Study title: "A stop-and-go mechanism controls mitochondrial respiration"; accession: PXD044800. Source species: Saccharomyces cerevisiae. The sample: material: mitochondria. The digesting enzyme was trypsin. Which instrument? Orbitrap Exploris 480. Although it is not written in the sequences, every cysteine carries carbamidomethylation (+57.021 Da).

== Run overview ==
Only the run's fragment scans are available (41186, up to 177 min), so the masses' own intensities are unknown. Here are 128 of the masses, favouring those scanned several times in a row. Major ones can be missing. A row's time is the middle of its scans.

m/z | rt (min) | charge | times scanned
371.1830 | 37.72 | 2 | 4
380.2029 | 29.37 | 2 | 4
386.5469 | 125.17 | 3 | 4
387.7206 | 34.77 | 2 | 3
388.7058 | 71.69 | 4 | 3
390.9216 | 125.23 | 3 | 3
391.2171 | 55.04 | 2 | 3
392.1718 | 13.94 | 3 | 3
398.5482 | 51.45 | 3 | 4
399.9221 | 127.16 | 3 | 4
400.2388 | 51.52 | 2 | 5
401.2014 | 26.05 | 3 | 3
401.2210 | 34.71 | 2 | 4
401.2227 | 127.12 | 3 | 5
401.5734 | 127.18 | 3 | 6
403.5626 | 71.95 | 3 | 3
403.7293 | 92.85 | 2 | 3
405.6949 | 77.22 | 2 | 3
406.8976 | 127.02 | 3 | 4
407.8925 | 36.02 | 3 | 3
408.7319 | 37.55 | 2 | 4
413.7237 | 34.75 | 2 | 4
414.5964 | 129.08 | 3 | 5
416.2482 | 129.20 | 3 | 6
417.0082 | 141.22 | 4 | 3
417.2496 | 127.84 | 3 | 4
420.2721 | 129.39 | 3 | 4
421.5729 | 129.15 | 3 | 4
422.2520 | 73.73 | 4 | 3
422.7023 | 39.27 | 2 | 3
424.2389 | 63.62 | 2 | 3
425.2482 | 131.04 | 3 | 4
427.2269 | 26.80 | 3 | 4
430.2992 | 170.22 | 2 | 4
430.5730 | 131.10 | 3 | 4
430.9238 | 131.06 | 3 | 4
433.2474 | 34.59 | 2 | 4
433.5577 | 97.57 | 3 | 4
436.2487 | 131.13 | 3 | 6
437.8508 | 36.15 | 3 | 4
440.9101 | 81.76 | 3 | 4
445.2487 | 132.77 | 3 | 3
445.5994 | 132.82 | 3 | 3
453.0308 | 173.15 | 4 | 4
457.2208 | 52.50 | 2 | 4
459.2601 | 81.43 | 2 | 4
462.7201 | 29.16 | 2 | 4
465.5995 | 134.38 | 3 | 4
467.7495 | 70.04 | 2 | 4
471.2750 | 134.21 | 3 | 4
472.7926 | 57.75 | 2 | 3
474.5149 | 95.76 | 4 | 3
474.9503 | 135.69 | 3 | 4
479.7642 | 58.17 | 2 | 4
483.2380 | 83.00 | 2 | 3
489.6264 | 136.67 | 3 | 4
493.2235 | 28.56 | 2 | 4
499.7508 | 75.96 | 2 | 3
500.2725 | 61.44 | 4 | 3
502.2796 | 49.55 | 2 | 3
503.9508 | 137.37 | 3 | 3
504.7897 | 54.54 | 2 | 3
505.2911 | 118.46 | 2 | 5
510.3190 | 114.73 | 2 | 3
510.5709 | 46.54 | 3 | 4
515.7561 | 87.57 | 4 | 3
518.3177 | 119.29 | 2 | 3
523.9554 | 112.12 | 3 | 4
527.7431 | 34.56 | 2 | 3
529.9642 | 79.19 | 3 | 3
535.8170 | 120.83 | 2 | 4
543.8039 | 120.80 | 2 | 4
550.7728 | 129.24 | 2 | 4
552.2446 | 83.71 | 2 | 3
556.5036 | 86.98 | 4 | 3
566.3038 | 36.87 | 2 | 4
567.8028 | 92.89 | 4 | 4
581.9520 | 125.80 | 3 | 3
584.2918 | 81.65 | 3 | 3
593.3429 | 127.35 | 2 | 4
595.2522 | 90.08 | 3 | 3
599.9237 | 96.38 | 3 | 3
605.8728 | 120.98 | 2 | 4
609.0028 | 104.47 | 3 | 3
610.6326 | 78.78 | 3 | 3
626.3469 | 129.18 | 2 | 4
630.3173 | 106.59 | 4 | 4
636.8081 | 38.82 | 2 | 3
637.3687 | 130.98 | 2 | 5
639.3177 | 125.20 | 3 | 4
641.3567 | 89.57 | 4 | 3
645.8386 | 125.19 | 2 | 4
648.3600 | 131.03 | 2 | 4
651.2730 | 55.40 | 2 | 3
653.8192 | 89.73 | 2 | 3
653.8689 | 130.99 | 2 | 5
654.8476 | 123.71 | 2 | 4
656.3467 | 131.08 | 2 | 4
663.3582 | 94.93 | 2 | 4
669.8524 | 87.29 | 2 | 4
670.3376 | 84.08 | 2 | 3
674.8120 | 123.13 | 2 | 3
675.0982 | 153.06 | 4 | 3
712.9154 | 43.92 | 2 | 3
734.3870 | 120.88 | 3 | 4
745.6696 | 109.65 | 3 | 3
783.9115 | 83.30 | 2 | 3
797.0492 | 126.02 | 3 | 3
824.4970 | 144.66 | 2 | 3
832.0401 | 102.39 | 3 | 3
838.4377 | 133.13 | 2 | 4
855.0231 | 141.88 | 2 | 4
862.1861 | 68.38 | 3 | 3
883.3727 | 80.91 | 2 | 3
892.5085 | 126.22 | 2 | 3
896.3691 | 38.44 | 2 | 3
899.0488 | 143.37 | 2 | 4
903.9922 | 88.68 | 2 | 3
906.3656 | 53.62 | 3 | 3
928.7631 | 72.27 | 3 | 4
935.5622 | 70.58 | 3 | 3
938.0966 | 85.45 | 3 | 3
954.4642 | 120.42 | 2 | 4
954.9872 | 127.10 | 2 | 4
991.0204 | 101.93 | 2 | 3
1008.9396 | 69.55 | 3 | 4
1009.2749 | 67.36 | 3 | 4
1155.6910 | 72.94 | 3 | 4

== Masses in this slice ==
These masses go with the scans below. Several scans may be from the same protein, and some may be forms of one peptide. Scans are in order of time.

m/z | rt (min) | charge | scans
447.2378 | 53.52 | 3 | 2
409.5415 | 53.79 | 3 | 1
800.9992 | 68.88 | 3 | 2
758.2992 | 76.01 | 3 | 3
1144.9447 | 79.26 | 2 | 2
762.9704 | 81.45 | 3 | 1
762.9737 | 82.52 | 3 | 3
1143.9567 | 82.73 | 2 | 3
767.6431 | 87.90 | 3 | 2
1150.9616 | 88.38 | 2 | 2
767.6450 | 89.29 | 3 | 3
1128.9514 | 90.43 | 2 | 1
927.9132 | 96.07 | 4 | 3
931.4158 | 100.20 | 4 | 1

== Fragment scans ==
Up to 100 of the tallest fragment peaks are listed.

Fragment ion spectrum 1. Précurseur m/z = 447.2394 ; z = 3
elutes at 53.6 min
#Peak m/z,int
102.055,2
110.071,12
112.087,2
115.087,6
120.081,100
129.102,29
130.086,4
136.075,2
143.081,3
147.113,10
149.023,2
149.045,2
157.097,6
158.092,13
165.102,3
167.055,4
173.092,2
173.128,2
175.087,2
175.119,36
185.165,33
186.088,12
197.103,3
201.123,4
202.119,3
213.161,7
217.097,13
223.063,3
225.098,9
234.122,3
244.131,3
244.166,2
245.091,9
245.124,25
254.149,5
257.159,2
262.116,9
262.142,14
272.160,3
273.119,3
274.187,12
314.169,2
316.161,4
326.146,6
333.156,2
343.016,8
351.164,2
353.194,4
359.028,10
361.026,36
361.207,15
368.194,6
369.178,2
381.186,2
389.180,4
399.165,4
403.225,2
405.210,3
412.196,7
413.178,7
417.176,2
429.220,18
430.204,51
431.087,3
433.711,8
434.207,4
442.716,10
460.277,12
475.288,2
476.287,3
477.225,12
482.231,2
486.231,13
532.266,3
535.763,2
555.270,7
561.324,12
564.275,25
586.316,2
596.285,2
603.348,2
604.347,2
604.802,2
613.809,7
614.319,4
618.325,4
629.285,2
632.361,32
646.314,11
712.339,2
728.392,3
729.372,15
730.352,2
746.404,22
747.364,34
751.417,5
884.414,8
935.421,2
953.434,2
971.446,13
Interpreted peaks: 175.12 = y1 +R; 274.19 = y2 +V; 403.23 = y3 +E; 202.12 = y3++; 532.27 = y4 +E; 646.31 = y5 +N; 747.36 = y6 +T; 884.41 = y7 +H; 442.72 = y7++; 971.45 = y8 +S; 486.23 = y8++; 535.76 = y9++ +V; 564.28 = y10++ +G; 613.81 = y11++ +V; 213.16 = b2 +LV; 158.09 = y1-NH3; 257.16 = y2-NH3; 629.29 = y5-NH3; 433.71 = y7-H2O++; 434.21 = y7-NH3++; 953.43 = y8-H2O; 477.23 = y8-H2O++; 555.27 = y10-H2O++; 604.80 = y11-H2O++; 185.17 = a2; 326.15 = internal SHT; 381.19 = internal GVSH; 102.06 = immonium E; 110.07 = immonium H; 112.09 = immonium R-NH3
Suggested sequence: LVGVSHTNEEVR (0.90)

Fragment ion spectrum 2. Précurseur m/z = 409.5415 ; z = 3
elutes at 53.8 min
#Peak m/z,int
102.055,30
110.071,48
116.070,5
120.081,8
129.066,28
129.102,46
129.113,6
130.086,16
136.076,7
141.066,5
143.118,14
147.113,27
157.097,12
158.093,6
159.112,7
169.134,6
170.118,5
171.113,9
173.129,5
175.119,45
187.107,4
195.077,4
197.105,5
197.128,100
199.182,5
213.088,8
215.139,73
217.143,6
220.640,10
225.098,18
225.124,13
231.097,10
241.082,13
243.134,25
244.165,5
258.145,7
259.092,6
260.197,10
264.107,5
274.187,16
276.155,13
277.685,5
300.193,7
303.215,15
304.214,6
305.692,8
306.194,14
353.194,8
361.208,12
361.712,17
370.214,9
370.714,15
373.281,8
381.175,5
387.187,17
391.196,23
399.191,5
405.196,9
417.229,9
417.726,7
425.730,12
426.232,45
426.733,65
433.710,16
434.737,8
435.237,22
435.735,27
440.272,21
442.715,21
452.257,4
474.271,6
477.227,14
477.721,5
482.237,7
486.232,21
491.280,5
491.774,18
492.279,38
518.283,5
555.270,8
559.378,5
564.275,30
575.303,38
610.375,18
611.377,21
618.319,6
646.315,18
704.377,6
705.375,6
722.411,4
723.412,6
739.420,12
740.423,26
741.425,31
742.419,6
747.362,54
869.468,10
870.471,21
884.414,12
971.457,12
Relative to scan 1, this peptide measures about 113.09 Da lighter. The peaks in common include scan 1's y2, y5, y6, y7, y7++, y8, y8++ and y10++.
Interpreted peaks: 175.12 = y1 +R; 274.19 = y2 +V; 646.32 = y5 +NEE; 747.36 = y6 +T; 884.41 = y7 +H; 442.72 = y7++; 971.46 = y8 +S; 486.23 = y8++; 564.28 = y10++ +GV; 157.10 = b2 +VG; 158.09 = y1-NH3; 433.71 = y7-H2O++; 477.72 = y8-NH3++; 555.27 = y10-H2O++; 129.10 = a2; 102.06 = immonium E; 110.07 = immonium H; 129.11 = immonium R
Suggested sequence: VGVSHTNEEVR (0.99)

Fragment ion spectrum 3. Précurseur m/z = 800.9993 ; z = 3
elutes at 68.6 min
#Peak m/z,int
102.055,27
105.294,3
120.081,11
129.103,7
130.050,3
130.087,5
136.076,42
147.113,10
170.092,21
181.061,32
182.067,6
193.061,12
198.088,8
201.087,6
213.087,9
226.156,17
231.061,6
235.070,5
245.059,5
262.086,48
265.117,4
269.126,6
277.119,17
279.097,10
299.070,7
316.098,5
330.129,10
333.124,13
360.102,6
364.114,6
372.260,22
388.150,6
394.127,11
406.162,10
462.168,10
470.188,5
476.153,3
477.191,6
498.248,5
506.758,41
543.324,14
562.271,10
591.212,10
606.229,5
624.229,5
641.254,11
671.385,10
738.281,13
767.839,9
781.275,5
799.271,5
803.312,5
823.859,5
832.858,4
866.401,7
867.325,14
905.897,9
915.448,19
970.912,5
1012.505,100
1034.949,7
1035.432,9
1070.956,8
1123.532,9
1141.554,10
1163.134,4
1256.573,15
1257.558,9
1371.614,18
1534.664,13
Interpreted peaks: 147.11 = y1 +K; 372.26 = y3 +PK; 543.32 = y5 +GN; 671.39 = y6 +Q; 915.45 = y8 +DE; 1012.51 = y9 +P; 506.76 = y9++; 1141.55 = y10 +E; 1256.57 = y11 +D; 1371.61 = y12 +D; 1534.66 = y13 +Y; 767.84 = y13++; 905.90 = y15++ +FE; 1034.95 = y17++ +EE; 262.09 = b2 +NM[Oxidation]; 333.12 = b3 +A; 462.17 = b4 +E; 591.21 = b5 +E; 738.28 = b6 +F; 867.33 = b7 +E; 129.10 = y1-H2O; 130.09 = y1-NH3; 498.25 = y9-NH3++; 1123.53 = y10-H2O; 562.27 = y10-H2O++; 823.86 = y14-NH3++; 198.09 = b2-CH4SO; 245.06 = b2-NH3; 269.13 = b3-CH4SO; 316.10 = b3-NH3; 201.09 = internal AE; 213.09 = internal PD; 226.16 = internal PK; 231.06 = internal DD; 277.12 = internal EF; 279.10 = internal YD; 330.13 = internal AEE; 360.10 = internal DDE; 388.15 = internal EEF-H2O; 394.13 = internal YDD; 406.16 = internal EEF; 470.19 = internal PDEQ; 641.25 = internal PDEQGN; 102.06 = immonium E; 120.08 = immonium F; 136.08 = immonium Y
Suggested sequence: NM[Oxidation]AEEFEYDDEPDEQGNPKK (0.99)

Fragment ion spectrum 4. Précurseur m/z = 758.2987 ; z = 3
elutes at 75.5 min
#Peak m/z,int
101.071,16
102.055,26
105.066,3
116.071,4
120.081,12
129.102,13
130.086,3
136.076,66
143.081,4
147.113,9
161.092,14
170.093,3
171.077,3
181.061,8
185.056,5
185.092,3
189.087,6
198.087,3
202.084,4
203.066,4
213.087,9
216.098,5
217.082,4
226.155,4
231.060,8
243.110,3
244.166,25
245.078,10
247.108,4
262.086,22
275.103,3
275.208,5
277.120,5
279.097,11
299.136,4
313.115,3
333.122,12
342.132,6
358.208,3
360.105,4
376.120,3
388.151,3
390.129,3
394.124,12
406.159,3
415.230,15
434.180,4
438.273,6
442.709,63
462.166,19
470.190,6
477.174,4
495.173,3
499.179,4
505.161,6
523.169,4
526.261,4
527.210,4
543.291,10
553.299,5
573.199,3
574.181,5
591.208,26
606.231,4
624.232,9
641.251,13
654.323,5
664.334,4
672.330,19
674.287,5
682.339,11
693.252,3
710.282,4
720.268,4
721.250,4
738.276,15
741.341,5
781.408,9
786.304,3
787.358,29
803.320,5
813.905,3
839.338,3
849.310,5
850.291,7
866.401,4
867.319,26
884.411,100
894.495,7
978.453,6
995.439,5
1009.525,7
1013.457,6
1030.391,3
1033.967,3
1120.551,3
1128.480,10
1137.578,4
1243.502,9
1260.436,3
Compared with scan 3, this peptide measures about 128.10 Da lighter. The peaks in common include scan 3's b2, b3, b4, b5, b6, b7 and y1. Moved by the same mass: scan 3's y3 to 244.17 (y2 here), y5 to 415.23 (y4 here), y6 to 543.29 (y5 here), y8 to 787.36 (y7 here), y9 to 884.41 (y8 here).
Interpreted peaks: 147.11 = y1 +K; 244.17 = y2 +P; 358.21 = y3 +N; 415.23 = y4 +G; 543.29 = y5 +Q; 672.33 = y6 +E; 787.36 = y7 +D; 884.41 = y8 +P; 442.71 = y8++; 1013.46 = y9 +E; 1128.48 = y10 +D; 1243.50 = y11 +D; 262.09 = b2 +NM[Oxidation]; 333.12 = b3 +A; 462.17 = b4 +E; 591.21 = b5 +E; 738.28 = b6 +F; 867.32 = b7 +E; 1030.39 = b8 +Y; 1260.44 = b10 +DD; 129.10 = y1-H2O; 130.09 = y1-NH3; 226.16 = y2-H2O; 526.26 = y5-NH3; 654.32 = y6-H2O; 866.40 = y8-H2O; 995.44 = y9-H2O; 198.09 = b2-CH4SO; 527.21 = b5-CH4SO; 573.20 = b5-H2O; 574.18 = b5-NH3; 720.27 = b6-H2O; 721.25 = b6-NH3; 803.32 = b7-CH4SO; 849.31 = b7-H2O; 850.29 = b7-NH3; 710.28 = a6; 185.09 = internal PD-CO; 203.07 = internal DD-CO; 213.09 = internal PD; 217.08 = internal DE-CO; 231.06 = internal DD; 245.08 = internal DE; 277.12 = internal EF; 279.10 = internal YD; 342.13 = internal DEP; 360.11 = internal DDE; 388.15 = internal EEF-H2O; 394.12 = internal YDD; 406.16 = internal EEF; 470.19 = internal PDEQ; 523.17 = internal EYDD; 641.25 = internal PDEQGN; 101.07 = immonium Q; 102.06 = immonium E; 120.08 = immonium F; 136.08 = immonium Y
Suggested sequence: NM[Oxidation]AEEFEYDDEPDEQGNPK (0.99)
Probably co-isolated: TSQNSELNNM[Oxidation]QDLVEDYKK (3+, m/z 758.02): 189.09 = b2; 275.21 = y2; 438.27 = y3; 553.30 = y4; 682.34 = y5; 781.41 = y6; 894.50 = y7; 1009.53 = y8; 1137.58 = y9

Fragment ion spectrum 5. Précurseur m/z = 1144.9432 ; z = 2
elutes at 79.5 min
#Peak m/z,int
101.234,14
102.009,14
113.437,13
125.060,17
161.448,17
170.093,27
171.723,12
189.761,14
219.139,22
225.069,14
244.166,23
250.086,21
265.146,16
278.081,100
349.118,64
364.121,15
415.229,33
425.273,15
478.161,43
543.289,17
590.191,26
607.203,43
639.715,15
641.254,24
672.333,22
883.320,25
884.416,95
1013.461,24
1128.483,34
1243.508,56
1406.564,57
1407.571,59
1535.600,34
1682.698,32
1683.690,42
Compared with scan 4, this peptide measures about 16.00 Da heavier. Recurring here: scan 4's y2, y4, y5, y6, y8, y9, y10 and y11. Moved by the same mass: that scan's b2 to 278.08, b3 to 349.12, b4 to 478.16, b5 to 607.20, b7 to 883.32.
Interpreted peaks: 244.17 = y2 +PK; 415.23 = y4 +GN; 543.29 = y5 +Q; 672.33 = y6 +E; 884.42 = y8 +PD; 1013.46 = y9 +E; 1128.48 = y10 +D; 1243.51 = y11 +D; 1406.56 = y12 +Y; 1535.60 = y13 +E; 1682.70 = y14 +F; 278.08 = b2 +NM[Dioxidation]; 349.12 = b3 +A; 478.16 = b4 +E; 607.20 = b5 +E; 883.32 = b7 +FE; 250.09 = a2; 641.25 = internal PDEQGN; 1407.57 = y12 isotope; 1683.69 = y14 isotope
Suggested sequence: NM[Dioxidation]AEEFEYDDEPDEQGNPK (0.85); another sequence or form (0.15)

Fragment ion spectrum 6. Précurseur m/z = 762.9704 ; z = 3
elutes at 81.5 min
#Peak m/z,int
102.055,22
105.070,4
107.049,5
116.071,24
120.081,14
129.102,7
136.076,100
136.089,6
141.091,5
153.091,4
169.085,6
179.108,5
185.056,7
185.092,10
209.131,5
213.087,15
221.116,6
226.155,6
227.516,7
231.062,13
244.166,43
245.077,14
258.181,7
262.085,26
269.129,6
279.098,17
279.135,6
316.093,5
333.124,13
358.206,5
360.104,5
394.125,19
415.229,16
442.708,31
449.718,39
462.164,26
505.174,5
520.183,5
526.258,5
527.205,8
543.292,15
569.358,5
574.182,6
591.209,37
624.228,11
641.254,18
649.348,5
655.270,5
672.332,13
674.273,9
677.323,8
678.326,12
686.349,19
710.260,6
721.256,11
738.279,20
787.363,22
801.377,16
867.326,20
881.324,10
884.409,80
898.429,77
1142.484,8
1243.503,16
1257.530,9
Interpreted peaks: 244.17 = y2 +PK; 358.21 = y3 +N; 415.23 = y4 +G; 543.29 = y5 +Q; 686.35 = y6 +E[Methyl]; 801.38 = y7 +D; 898.43 = y8 +P; 449.72 = y8++; 1142.48 = y10 +DE; 1257.53 = y11 +D; 262.09 = b2 +NM[Oxidation]; 333.12 = b3 +A; 462.16 = b4 +E; 591.21 = b5 +E; 738.28 = b6 +F; 867.33 = b7 +E; 129.10 = y1-H2O; 226.16 = y2-H2O; 526.26 = y5-NH3; 316.09 = b3-NH3; 574.18 = b5-NH3; 721.26 = b6-NH3; 185.09 = internal PD-CO; 213.09 = internal PD; 231.06 = internal DD; 245.08 = internal DE; 279.10 = internal YD; 360.10 = internal DDE; 394.13 = internal YDD; 655.27 = internal PDE[Methyl]QGN; 102.06 = immonium E; 120.08 = immonium F; 136.08 = immonium Y
Suggested sequence: NM[Oxidation]AEEFEYDDEPDE[Methyl]QGNPK (0.45); NM[Oxidation]AEEFEYDDEPD[Methyl]EQGNPK (0.20); NM[Oxidation]AEEFEYDDE[Methyl]PDEQGNPK (0.10); NM[Oxidation]AEEFEYDD[Methyl]EPDEQGNPK (0.05); another sequence or form (0.20)
The peaks do not settle the modification site.

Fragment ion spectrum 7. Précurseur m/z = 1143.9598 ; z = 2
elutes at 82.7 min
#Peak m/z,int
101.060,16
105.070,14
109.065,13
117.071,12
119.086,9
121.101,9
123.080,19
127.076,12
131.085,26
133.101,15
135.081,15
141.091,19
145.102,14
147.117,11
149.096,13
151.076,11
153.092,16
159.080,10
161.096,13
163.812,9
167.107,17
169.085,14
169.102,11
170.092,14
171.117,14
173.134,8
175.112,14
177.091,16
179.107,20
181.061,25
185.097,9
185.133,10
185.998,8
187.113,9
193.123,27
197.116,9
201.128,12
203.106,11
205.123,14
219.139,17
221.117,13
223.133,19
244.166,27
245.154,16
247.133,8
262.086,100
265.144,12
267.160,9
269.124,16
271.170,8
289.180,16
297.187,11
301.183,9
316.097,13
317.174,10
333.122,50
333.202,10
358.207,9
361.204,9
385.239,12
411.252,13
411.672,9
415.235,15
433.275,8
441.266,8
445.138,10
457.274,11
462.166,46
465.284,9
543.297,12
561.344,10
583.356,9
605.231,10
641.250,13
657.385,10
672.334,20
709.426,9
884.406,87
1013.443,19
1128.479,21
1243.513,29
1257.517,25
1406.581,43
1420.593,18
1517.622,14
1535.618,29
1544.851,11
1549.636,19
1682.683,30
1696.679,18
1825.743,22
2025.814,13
Against scan 4, this peptide measures about 14.03 Da heavier. Recurring here: scan 4's y3, y4, y5, y6, y8, y9, y10 and y11. Moved by the same mass: that scan's b5 to 605.23.
Interpreted peaks: 244.17 = y2 +PK; 358.21 = y3 +N; 415.24 = y4 +G; 543.30 = y5 +Q; 672.33 = y6 +E; 884.41 = y8 +PD; 1013.44 = y9 +E; 1128.48 = y10 +D; 1243.51 = y11 +D; 1406.58 = y12 +Y; 1535.62 = y13 +E; 1682.68 = y14 +F; 1825.74 = y15 +E[Methyl]; 2025.81 = y17 +AE; 262.09 = b2 +NM[Oxidation]; 333.12 = b3 +A; 462.17 = b4 +E; 605.23 = b5 +E[Methyl]; 1517.62 = y13-H2O; 269.12 = b3-CH4SO; 316.10 = b3-NH3; 445.14 = b4-NH3; 641.25 = internal PDEQGN
Suggested sequence: NM[Oxidation]AEE[Methyl]FEYDDEPDEQGNPK (0.90)

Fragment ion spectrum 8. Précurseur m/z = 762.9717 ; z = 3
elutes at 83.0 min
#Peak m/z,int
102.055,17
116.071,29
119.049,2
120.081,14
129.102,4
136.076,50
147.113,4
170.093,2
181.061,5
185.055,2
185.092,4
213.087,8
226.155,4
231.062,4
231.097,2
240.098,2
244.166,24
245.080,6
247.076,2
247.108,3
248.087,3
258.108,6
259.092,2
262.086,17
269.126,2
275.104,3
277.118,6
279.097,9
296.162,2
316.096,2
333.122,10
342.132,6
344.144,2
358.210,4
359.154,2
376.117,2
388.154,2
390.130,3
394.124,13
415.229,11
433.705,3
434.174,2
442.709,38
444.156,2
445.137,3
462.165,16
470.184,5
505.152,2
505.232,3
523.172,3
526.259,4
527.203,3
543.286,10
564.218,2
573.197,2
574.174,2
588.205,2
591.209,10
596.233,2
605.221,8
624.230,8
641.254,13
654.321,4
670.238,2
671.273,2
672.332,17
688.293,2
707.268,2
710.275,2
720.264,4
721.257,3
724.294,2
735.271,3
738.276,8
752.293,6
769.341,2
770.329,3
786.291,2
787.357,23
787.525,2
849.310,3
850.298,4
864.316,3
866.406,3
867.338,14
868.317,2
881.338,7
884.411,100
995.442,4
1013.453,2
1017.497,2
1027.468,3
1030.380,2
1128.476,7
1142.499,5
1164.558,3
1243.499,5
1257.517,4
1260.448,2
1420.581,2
The same neutral mass as scan 7, at another charge and at about the same time. A modification may sit on another residue here, which would move the fragments between the two sites. The peaks in common include that scan's y2, y3, y4, y5, y6, y8, y9 and y10.
Interpreted peaks: 147.11 = y1 +K; 244.17 = y2 +P; 358.21 = y3 +N; 415.23 = y4 +G; 543.29 = y5 +Q; 672.33 = y6 +E; 787.36 = y7 +D; 884.41 = y8 +P; 442.71 = y8++; 1013.45 = y9 +E; 1128.48 = y10 +D; 1257.52 = y11 +D[Methyl]; 1420.58 = y12 +Y; 262.09 = b2 +NM[Oxidation]; 333.12 = b3 +A; 462.17 = b4 +E; 591.21 = b5 +E; 738.28 = b6 +F; 1030.38 = b8 +EY; 129.10 = y1-H2O; 226.16 = y2-H2O; 526.26 = y5-NH3; 654.32 = y6-H2O; 769.34 = y7-H2O; 770.33 = y7-NH3; 866.41 = y8-H2O; 433.71 = y8-H2O++; 995.44 = y9-H2O; 269.13 = b3-CH4SO; 316.10 = b3-NH3; 444.16 = b4-H2O; 445.14 = b4-NH3; 573.20 = b5-H2O; 720.26 = b6-H2O; 849.31 = b7-H2O; 850.30 = b7-NH3; 185.09 = internal PD-CO; 213.09 = internal PD; 231.10 = internal EE-CO; 240.10 = internal EQ-H2O; 258.11 = internal EQ; 259.09 = internal EE; 277.12 = internal EF; 342.13 = internal DEP; 470.18 = internal PDEQ; 641.25 = internal PDEQGN; 102.06 = immonium E; 120.08 = immonium F; 136.08 = immonium Y
Suggested sequence: NM[Oxidation]AEEFEYD[Methyl]DEPDEQGNPK (0.65); NM[Oxidation]AEEFE[Methyl]YDDEPDEQGNPK (0.15); NM[Oxidation]AEEFEYDD[Methyl]EPDEQGNPK (0.10); another sequence or form (0.10)
The peaks do not settle the modification site.

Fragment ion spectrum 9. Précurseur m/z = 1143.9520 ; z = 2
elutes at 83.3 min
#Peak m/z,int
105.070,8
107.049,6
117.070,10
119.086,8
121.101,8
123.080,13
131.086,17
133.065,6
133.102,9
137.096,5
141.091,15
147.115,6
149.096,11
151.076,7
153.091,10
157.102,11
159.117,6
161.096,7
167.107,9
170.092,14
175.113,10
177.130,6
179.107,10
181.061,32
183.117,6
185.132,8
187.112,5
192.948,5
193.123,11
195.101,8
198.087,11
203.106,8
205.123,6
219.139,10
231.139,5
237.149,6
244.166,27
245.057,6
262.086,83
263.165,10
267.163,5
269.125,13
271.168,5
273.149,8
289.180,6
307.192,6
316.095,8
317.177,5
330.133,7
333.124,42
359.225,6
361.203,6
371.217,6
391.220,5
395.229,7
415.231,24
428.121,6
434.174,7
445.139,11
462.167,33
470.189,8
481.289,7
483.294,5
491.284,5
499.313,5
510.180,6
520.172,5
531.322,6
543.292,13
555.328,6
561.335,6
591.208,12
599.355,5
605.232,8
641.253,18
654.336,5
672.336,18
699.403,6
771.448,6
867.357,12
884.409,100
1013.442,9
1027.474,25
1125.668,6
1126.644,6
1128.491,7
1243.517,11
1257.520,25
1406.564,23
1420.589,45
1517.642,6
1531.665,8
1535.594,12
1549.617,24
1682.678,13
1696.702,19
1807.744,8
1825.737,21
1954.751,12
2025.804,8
Interpreted peaks: none
Suggested sequence: no confident match

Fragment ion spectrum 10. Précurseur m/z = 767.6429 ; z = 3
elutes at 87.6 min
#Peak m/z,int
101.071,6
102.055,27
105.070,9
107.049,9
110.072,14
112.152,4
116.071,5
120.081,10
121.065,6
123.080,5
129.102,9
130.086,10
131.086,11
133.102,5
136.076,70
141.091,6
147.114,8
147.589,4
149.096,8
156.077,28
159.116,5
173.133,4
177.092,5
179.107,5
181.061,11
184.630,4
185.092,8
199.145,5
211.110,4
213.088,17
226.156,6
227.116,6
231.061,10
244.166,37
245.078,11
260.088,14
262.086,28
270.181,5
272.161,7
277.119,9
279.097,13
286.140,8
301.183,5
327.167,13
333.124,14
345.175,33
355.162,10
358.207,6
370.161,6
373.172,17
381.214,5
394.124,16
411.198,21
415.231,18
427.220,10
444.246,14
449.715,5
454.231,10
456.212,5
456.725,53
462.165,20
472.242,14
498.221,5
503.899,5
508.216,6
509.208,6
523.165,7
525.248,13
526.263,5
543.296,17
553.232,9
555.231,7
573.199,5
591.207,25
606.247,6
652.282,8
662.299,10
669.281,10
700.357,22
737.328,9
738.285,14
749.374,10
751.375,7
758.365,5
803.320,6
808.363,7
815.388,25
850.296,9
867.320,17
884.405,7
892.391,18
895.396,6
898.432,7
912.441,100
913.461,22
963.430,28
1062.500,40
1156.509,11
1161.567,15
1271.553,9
Interpreted peaks: none
Suggested sequence: unassigned

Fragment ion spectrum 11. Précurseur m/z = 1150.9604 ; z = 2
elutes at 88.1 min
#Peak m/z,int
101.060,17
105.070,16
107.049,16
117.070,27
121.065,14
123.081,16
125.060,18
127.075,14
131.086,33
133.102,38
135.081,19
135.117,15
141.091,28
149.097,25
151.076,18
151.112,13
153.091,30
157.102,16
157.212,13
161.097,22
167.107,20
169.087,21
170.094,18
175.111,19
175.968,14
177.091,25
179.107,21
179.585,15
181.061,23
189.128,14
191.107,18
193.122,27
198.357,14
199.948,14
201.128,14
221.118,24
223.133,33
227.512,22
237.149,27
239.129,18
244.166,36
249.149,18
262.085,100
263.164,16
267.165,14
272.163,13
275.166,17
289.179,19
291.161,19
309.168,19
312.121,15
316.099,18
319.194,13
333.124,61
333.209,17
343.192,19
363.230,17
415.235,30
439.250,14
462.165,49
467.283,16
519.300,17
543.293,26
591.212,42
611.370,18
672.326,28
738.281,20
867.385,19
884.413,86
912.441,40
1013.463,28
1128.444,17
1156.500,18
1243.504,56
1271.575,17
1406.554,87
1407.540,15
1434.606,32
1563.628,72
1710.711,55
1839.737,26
Interpreted peaks: none
Suggested sequence: unidentified

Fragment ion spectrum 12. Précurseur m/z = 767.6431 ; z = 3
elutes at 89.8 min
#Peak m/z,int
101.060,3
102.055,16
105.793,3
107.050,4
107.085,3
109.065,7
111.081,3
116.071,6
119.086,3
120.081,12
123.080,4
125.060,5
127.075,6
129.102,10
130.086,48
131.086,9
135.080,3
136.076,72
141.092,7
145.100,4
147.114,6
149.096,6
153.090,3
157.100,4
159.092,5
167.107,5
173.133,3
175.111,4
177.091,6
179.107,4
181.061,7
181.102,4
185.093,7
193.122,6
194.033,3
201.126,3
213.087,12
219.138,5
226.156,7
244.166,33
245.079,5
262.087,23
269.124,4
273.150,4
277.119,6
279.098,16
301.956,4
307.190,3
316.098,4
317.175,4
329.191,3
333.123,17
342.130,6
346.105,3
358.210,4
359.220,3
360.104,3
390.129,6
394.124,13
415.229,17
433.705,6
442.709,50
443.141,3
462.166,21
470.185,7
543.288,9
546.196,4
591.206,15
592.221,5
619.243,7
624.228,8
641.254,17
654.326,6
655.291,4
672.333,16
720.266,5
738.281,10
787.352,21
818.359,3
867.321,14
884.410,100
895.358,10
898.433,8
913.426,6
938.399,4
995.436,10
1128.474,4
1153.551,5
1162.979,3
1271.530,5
Interpreted peaks: none
Suggested sequence: unidentified

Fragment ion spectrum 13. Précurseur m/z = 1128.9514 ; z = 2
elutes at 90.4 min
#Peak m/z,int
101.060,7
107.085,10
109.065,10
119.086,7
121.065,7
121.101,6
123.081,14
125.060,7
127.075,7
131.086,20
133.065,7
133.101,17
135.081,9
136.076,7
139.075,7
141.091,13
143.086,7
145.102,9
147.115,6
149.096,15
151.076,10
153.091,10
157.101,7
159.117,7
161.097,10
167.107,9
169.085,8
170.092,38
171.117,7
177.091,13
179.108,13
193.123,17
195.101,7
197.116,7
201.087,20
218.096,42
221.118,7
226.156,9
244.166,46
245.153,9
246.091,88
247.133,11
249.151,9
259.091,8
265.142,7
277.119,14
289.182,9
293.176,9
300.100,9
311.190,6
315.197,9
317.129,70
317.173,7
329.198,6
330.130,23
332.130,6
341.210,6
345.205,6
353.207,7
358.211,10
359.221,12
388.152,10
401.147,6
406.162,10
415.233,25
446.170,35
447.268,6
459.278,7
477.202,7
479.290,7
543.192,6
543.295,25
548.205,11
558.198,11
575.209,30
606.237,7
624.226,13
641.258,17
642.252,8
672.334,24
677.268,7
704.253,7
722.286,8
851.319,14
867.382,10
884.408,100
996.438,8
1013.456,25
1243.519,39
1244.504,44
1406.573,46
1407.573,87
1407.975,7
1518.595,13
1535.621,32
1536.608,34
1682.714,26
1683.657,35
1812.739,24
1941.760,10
Compared with scan 4, this peptide measures about 15.99 Da lighter. Recurring here: scan 4's y2, y3, y4, y5, y6, y8, y9 and y11. Moved by the same mass: that scan's b3 to 317.13, b4 to 446.17, b5 to 575.21, b6 to 722.29, b7 to 851.32.
Interpreted peaks: 147.12 = y1 +K; 244.17 = y2 +P; 358.21 = y3 +N; 415.23 = y4 +G; 543.30 = y5 +Q; 672.33 = y6 +E; 884.41 = y8 +PD; 1013.46 = y9 +E; 1243.52 = y11 +DD; 1406.57 = y12 +Y; 1535.62 = y13 +E; 1682.71 = y14 +F; 246.09 = b2 +NM; 317.13 = b3 +A; 446.17 = b4 +E; 575.21 = b5 +E; 722.29 = b6 +F; 851.32 = b7 +E; 226.16 = y2-H2O; 867.38 = y8-NH3; 996.44 = y9-NH3; 1518.60 = y13-NH3; 300.10 = b3-NH3; 558.20 = b5-NH3; 218.10 = a2; 201.09 = internal AE; 259.09 = internal EE; 277.12 = internal EF; 330.13 = internal AEE; 332.13 = internal MAE; 388.15 = internal EEF-H2O; 406.16 = internal EEF; 477.20 = internal AEEF; 641.26 = internal PDEQGN; 136.08 = immonium Y
Suggested sequence: NMAEEFEYDDEPDEQGNPK (0.99)

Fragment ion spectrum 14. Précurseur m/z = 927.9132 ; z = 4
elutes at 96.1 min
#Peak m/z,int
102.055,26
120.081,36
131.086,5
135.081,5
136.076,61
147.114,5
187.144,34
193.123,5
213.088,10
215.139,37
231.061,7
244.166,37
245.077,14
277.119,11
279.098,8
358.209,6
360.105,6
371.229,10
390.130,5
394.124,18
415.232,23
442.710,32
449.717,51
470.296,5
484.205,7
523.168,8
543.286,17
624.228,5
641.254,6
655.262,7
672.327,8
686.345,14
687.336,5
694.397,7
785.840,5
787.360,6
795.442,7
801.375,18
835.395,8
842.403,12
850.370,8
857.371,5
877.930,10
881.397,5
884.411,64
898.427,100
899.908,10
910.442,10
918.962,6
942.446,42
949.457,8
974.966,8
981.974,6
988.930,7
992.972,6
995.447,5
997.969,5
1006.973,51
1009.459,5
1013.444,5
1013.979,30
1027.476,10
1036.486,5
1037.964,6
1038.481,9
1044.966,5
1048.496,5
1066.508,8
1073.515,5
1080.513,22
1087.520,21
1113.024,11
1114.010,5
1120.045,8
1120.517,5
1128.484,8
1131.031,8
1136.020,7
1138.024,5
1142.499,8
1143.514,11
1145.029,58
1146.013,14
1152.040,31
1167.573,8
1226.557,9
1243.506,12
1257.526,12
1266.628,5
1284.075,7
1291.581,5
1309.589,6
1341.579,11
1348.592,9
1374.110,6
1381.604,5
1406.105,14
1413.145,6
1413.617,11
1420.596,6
Relative to scan 7, the neutral mass is about 1421.72 Da heavier. Recurring here: that scan's y2, y3, y4 and y5.
Interpreted peaks: 147.11 = y1 +K; 244.17 = y2 +P; 358.21 = y3 +N; 415.23 = y4 +G; 543.29 = y5 +Q; 686.35 = y6 +E[Methyl]; 801.38 = y7 +D; 898.43 = y8 +P; 449.72 = y8++; 1027.48 = y9 +E; 1142.50 = y10 +D; 1257.53 = y11 +D; 1420.60 = y12 +Y; 215.14 = b2 +TL; 371.23 = b4 +VG; 470.30 = b5 +V; 694.40 = b7 +SH; 795.44 = b8 +T; 1167.57 = b11 +NEE; 1266.63 = b12 +V; 842.40 = b15++ +RNM[Oxidation]; 877.93 = b16++ +A; 942.45 = b17++ +E; 1006.97 = b18++ +E; 1080.51 = b19++ +F; 1145.03 = b20++ +E; 1226.56 = b21++ +Y; 1284.08 = b22++ +D; 1341.58 = b23++ +D; 1406.11 = b24++ +E; 881.40 = y8-NH3; 1009.46 = y9-H2O; 997.97 = b18-H2O++; 1136.02 = b20-H2O++; 187.14 = a2; 213.09 = internal PD; 231.06 = internal DD; 245.08 = internal DE; 277.12 = internal EF; 279.10 = internal YD; 360.11 = internal DDE; 394.12 = internal YDD; 484.21 = internal PDE[Methyl]Q; 523.17 = internal EYDD; 102.06 = immonium E; 120.08 = immonium F; 136.08 = immonium Y
Suggested sequence: TLVGVSHTNEEVRNM[Oxidation]AEEFEYDDEPDE[Methyl]QGNPK (0.80); TLVGVSHTNEEVRNM[Oxidation]AEEFEYDDEPD[Methyl]EQGNPK (0.10)
The peaks do not settle the modification site.

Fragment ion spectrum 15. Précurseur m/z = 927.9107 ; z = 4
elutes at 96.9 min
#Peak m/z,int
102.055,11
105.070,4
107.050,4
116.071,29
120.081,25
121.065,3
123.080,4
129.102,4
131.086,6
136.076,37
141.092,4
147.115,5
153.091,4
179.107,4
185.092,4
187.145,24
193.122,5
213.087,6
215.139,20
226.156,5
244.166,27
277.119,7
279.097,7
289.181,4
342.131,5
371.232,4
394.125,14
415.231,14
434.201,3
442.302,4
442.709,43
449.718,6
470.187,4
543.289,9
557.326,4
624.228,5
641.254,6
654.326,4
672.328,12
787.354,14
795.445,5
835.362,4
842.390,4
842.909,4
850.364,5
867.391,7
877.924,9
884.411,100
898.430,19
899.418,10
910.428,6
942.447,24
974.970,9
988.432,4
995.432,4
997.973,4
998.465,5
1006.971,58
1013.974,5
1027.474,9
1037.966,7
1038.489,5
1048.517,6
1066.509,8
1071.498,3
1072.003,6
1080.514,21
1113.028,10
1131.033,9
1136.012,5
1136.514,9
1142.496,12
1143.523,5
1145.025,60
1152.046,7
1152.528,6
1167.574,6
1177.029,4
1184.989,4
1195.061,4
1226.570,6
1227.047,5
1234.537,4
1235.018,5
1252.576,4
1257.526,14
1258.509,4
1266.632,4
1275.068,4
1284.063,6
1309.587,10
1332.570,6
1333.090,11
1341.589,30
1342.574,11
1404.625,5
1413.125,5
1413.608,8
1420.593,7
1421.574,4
Compared with scan 7, this peptide measures about 1421.71 Da heavier. The peaks in common include scan 7's y2, y4, y5, y6 and y8.
Interpreted peaks: 147.12 = y1 +K; 244.17 = y2 +P; 415.23 = y4 +GN; 543.29 = y5 +Q; 672.33 = y6 +E; 787.35 = y7 +D; 884.41 = y8 +P; 442.71 = y8++; 1027.47 = y9 +E[Methyl]; 1142.50 = y10 +D; 1257.53 = y11 +D; 1420.59 = y12 +Y; 215.14 = b2 +TL; 371.23 = b4 +VG; 557.33 = b6 +VS; 795.45 = b8 +HT; 1167.57 = b11 +NEE; 1266.63 = b12 +V; 877.92 = b16++; 942.45 = b17++ +E; 1006.97 = b18++ +E; 1080.51 = b19++ +F; 1145.03 = b20++ +E; 1226.57 = b21++ +Y; 1284.06 = b22++ +D; 1341.59 = b23++ +D; 1413.13 = b24++ +E[Methyl]; 129.10 = y1-H2O; 226.16 = y2-H2O; 654.33 = y6-H2O; 867.39 = y8-NH3; 434.20 = y8-NH3++; 997.97 = b18-H2O++; 998.47 = b18-NH3++; 1071.50 = b19-H2O++; 1072.00 = b19-NH3++; 1136.01 = b20-H2O++; 1136.51 = b20-NH3++; 1275.07 = b22-H2O++; 1332.57 = b23-H2O++; 1333.09 = b23-NH3++; 1404.63 = b24-NH3++; 187.15 = a2; 185.09 = internal PD-CO; 213.09 = internal PD; 277.12 = internal EF; 279.10 = internal YD; 342.13 = internal PDE; 394.13 = internal YDD; 470.19 = internal PDEQ; 641.25 = internal PDEQGN; 102.06 = immonium E; 120.08 = immonium F; 136.08 = immonium Y
Suggested sequence: TLVGVSHTNEEVRNM[Oxidation]AEEFEYDDE[Methyl]PDEQGNPK (0.90)

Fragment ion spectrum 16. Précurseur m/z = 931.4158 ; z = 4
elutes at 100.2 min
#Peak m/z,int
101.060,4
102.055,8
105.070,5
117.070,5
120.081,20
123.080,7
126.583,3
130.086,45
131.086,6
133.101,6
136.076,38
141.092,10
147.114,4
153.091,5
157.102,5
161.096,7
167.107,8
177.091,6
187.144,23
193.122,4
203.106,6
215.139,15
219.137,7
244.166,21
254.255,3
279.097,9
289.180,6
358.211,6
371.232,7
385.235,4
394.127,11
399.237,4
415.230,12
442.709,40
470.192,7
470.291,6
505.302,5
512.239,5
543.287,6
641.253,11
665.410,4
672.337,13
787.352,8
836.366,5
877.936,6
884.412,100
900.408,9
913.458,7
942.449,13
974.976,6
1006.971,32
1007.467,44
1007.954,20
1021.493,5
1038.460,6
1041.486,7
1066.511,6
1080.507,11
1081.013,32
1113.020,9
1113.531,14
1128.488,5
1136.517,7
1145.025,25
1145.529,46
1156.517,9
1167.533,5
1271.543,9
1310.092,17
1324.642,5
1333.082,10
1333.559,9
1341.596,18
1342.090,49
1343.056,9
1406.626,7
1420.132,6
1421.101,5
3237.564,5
Interpreted peaks: none
Suggested sequence: no reliable match

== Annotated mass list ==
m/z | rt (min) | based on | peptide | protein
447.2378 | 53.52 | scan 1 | LVGVSHTNEEVR | CYT1
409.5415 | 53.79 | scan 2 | VGVSHTNEEVR | CYT1
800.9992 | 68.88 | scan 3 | NM[Oxidation]AEEFEYDDEPDEQGNPKK | CYT1
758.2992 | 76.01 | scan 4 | NM[Oxidation]AEEFEYDDEPDEQGNPK | CYT1
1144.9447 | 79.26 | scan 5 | NM[Dioxidation]AEEFEYDDEPDEQGNPK | CYT1
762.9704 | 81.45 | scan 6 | NM[Oxidation]AEEFEYDDEPDE[Methyl]QGNPK (site uncertain) | CYT1
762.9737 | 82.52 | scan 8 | NM[Oxidation]AEEFEYD[Methyl]DEPDEQGNPK (site uncertain) | CYT1
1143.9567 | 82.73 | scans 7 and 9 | NM[Oxidation]AEE[Methyl]FEYDDEPDEQGNPK | CYT1
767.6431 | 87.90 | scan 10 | unknown | -
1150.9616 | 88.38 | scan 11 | unknown | -
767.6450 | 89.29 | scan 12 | unknown | -
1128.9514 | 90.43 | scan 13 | NMAEEFEYDDEPDEQGNPK | CYT1
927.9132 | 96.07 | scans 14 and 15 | TLVGVSHTNEEVRNM[Oxidation]AEEFEYDDE[Methyl]PDEQGNPK | CYT1
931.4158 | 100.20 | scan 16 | unknown | -

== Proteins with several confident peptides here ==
- Scans 1, 2, 3, 4, 5, 6, 7, 8, 13, 14 and 15: 5 peptides of Cytochrome c1, heme protein, mitochondrial (CYT1, P07143). These scans cover residues 114-146 of its 309 residues.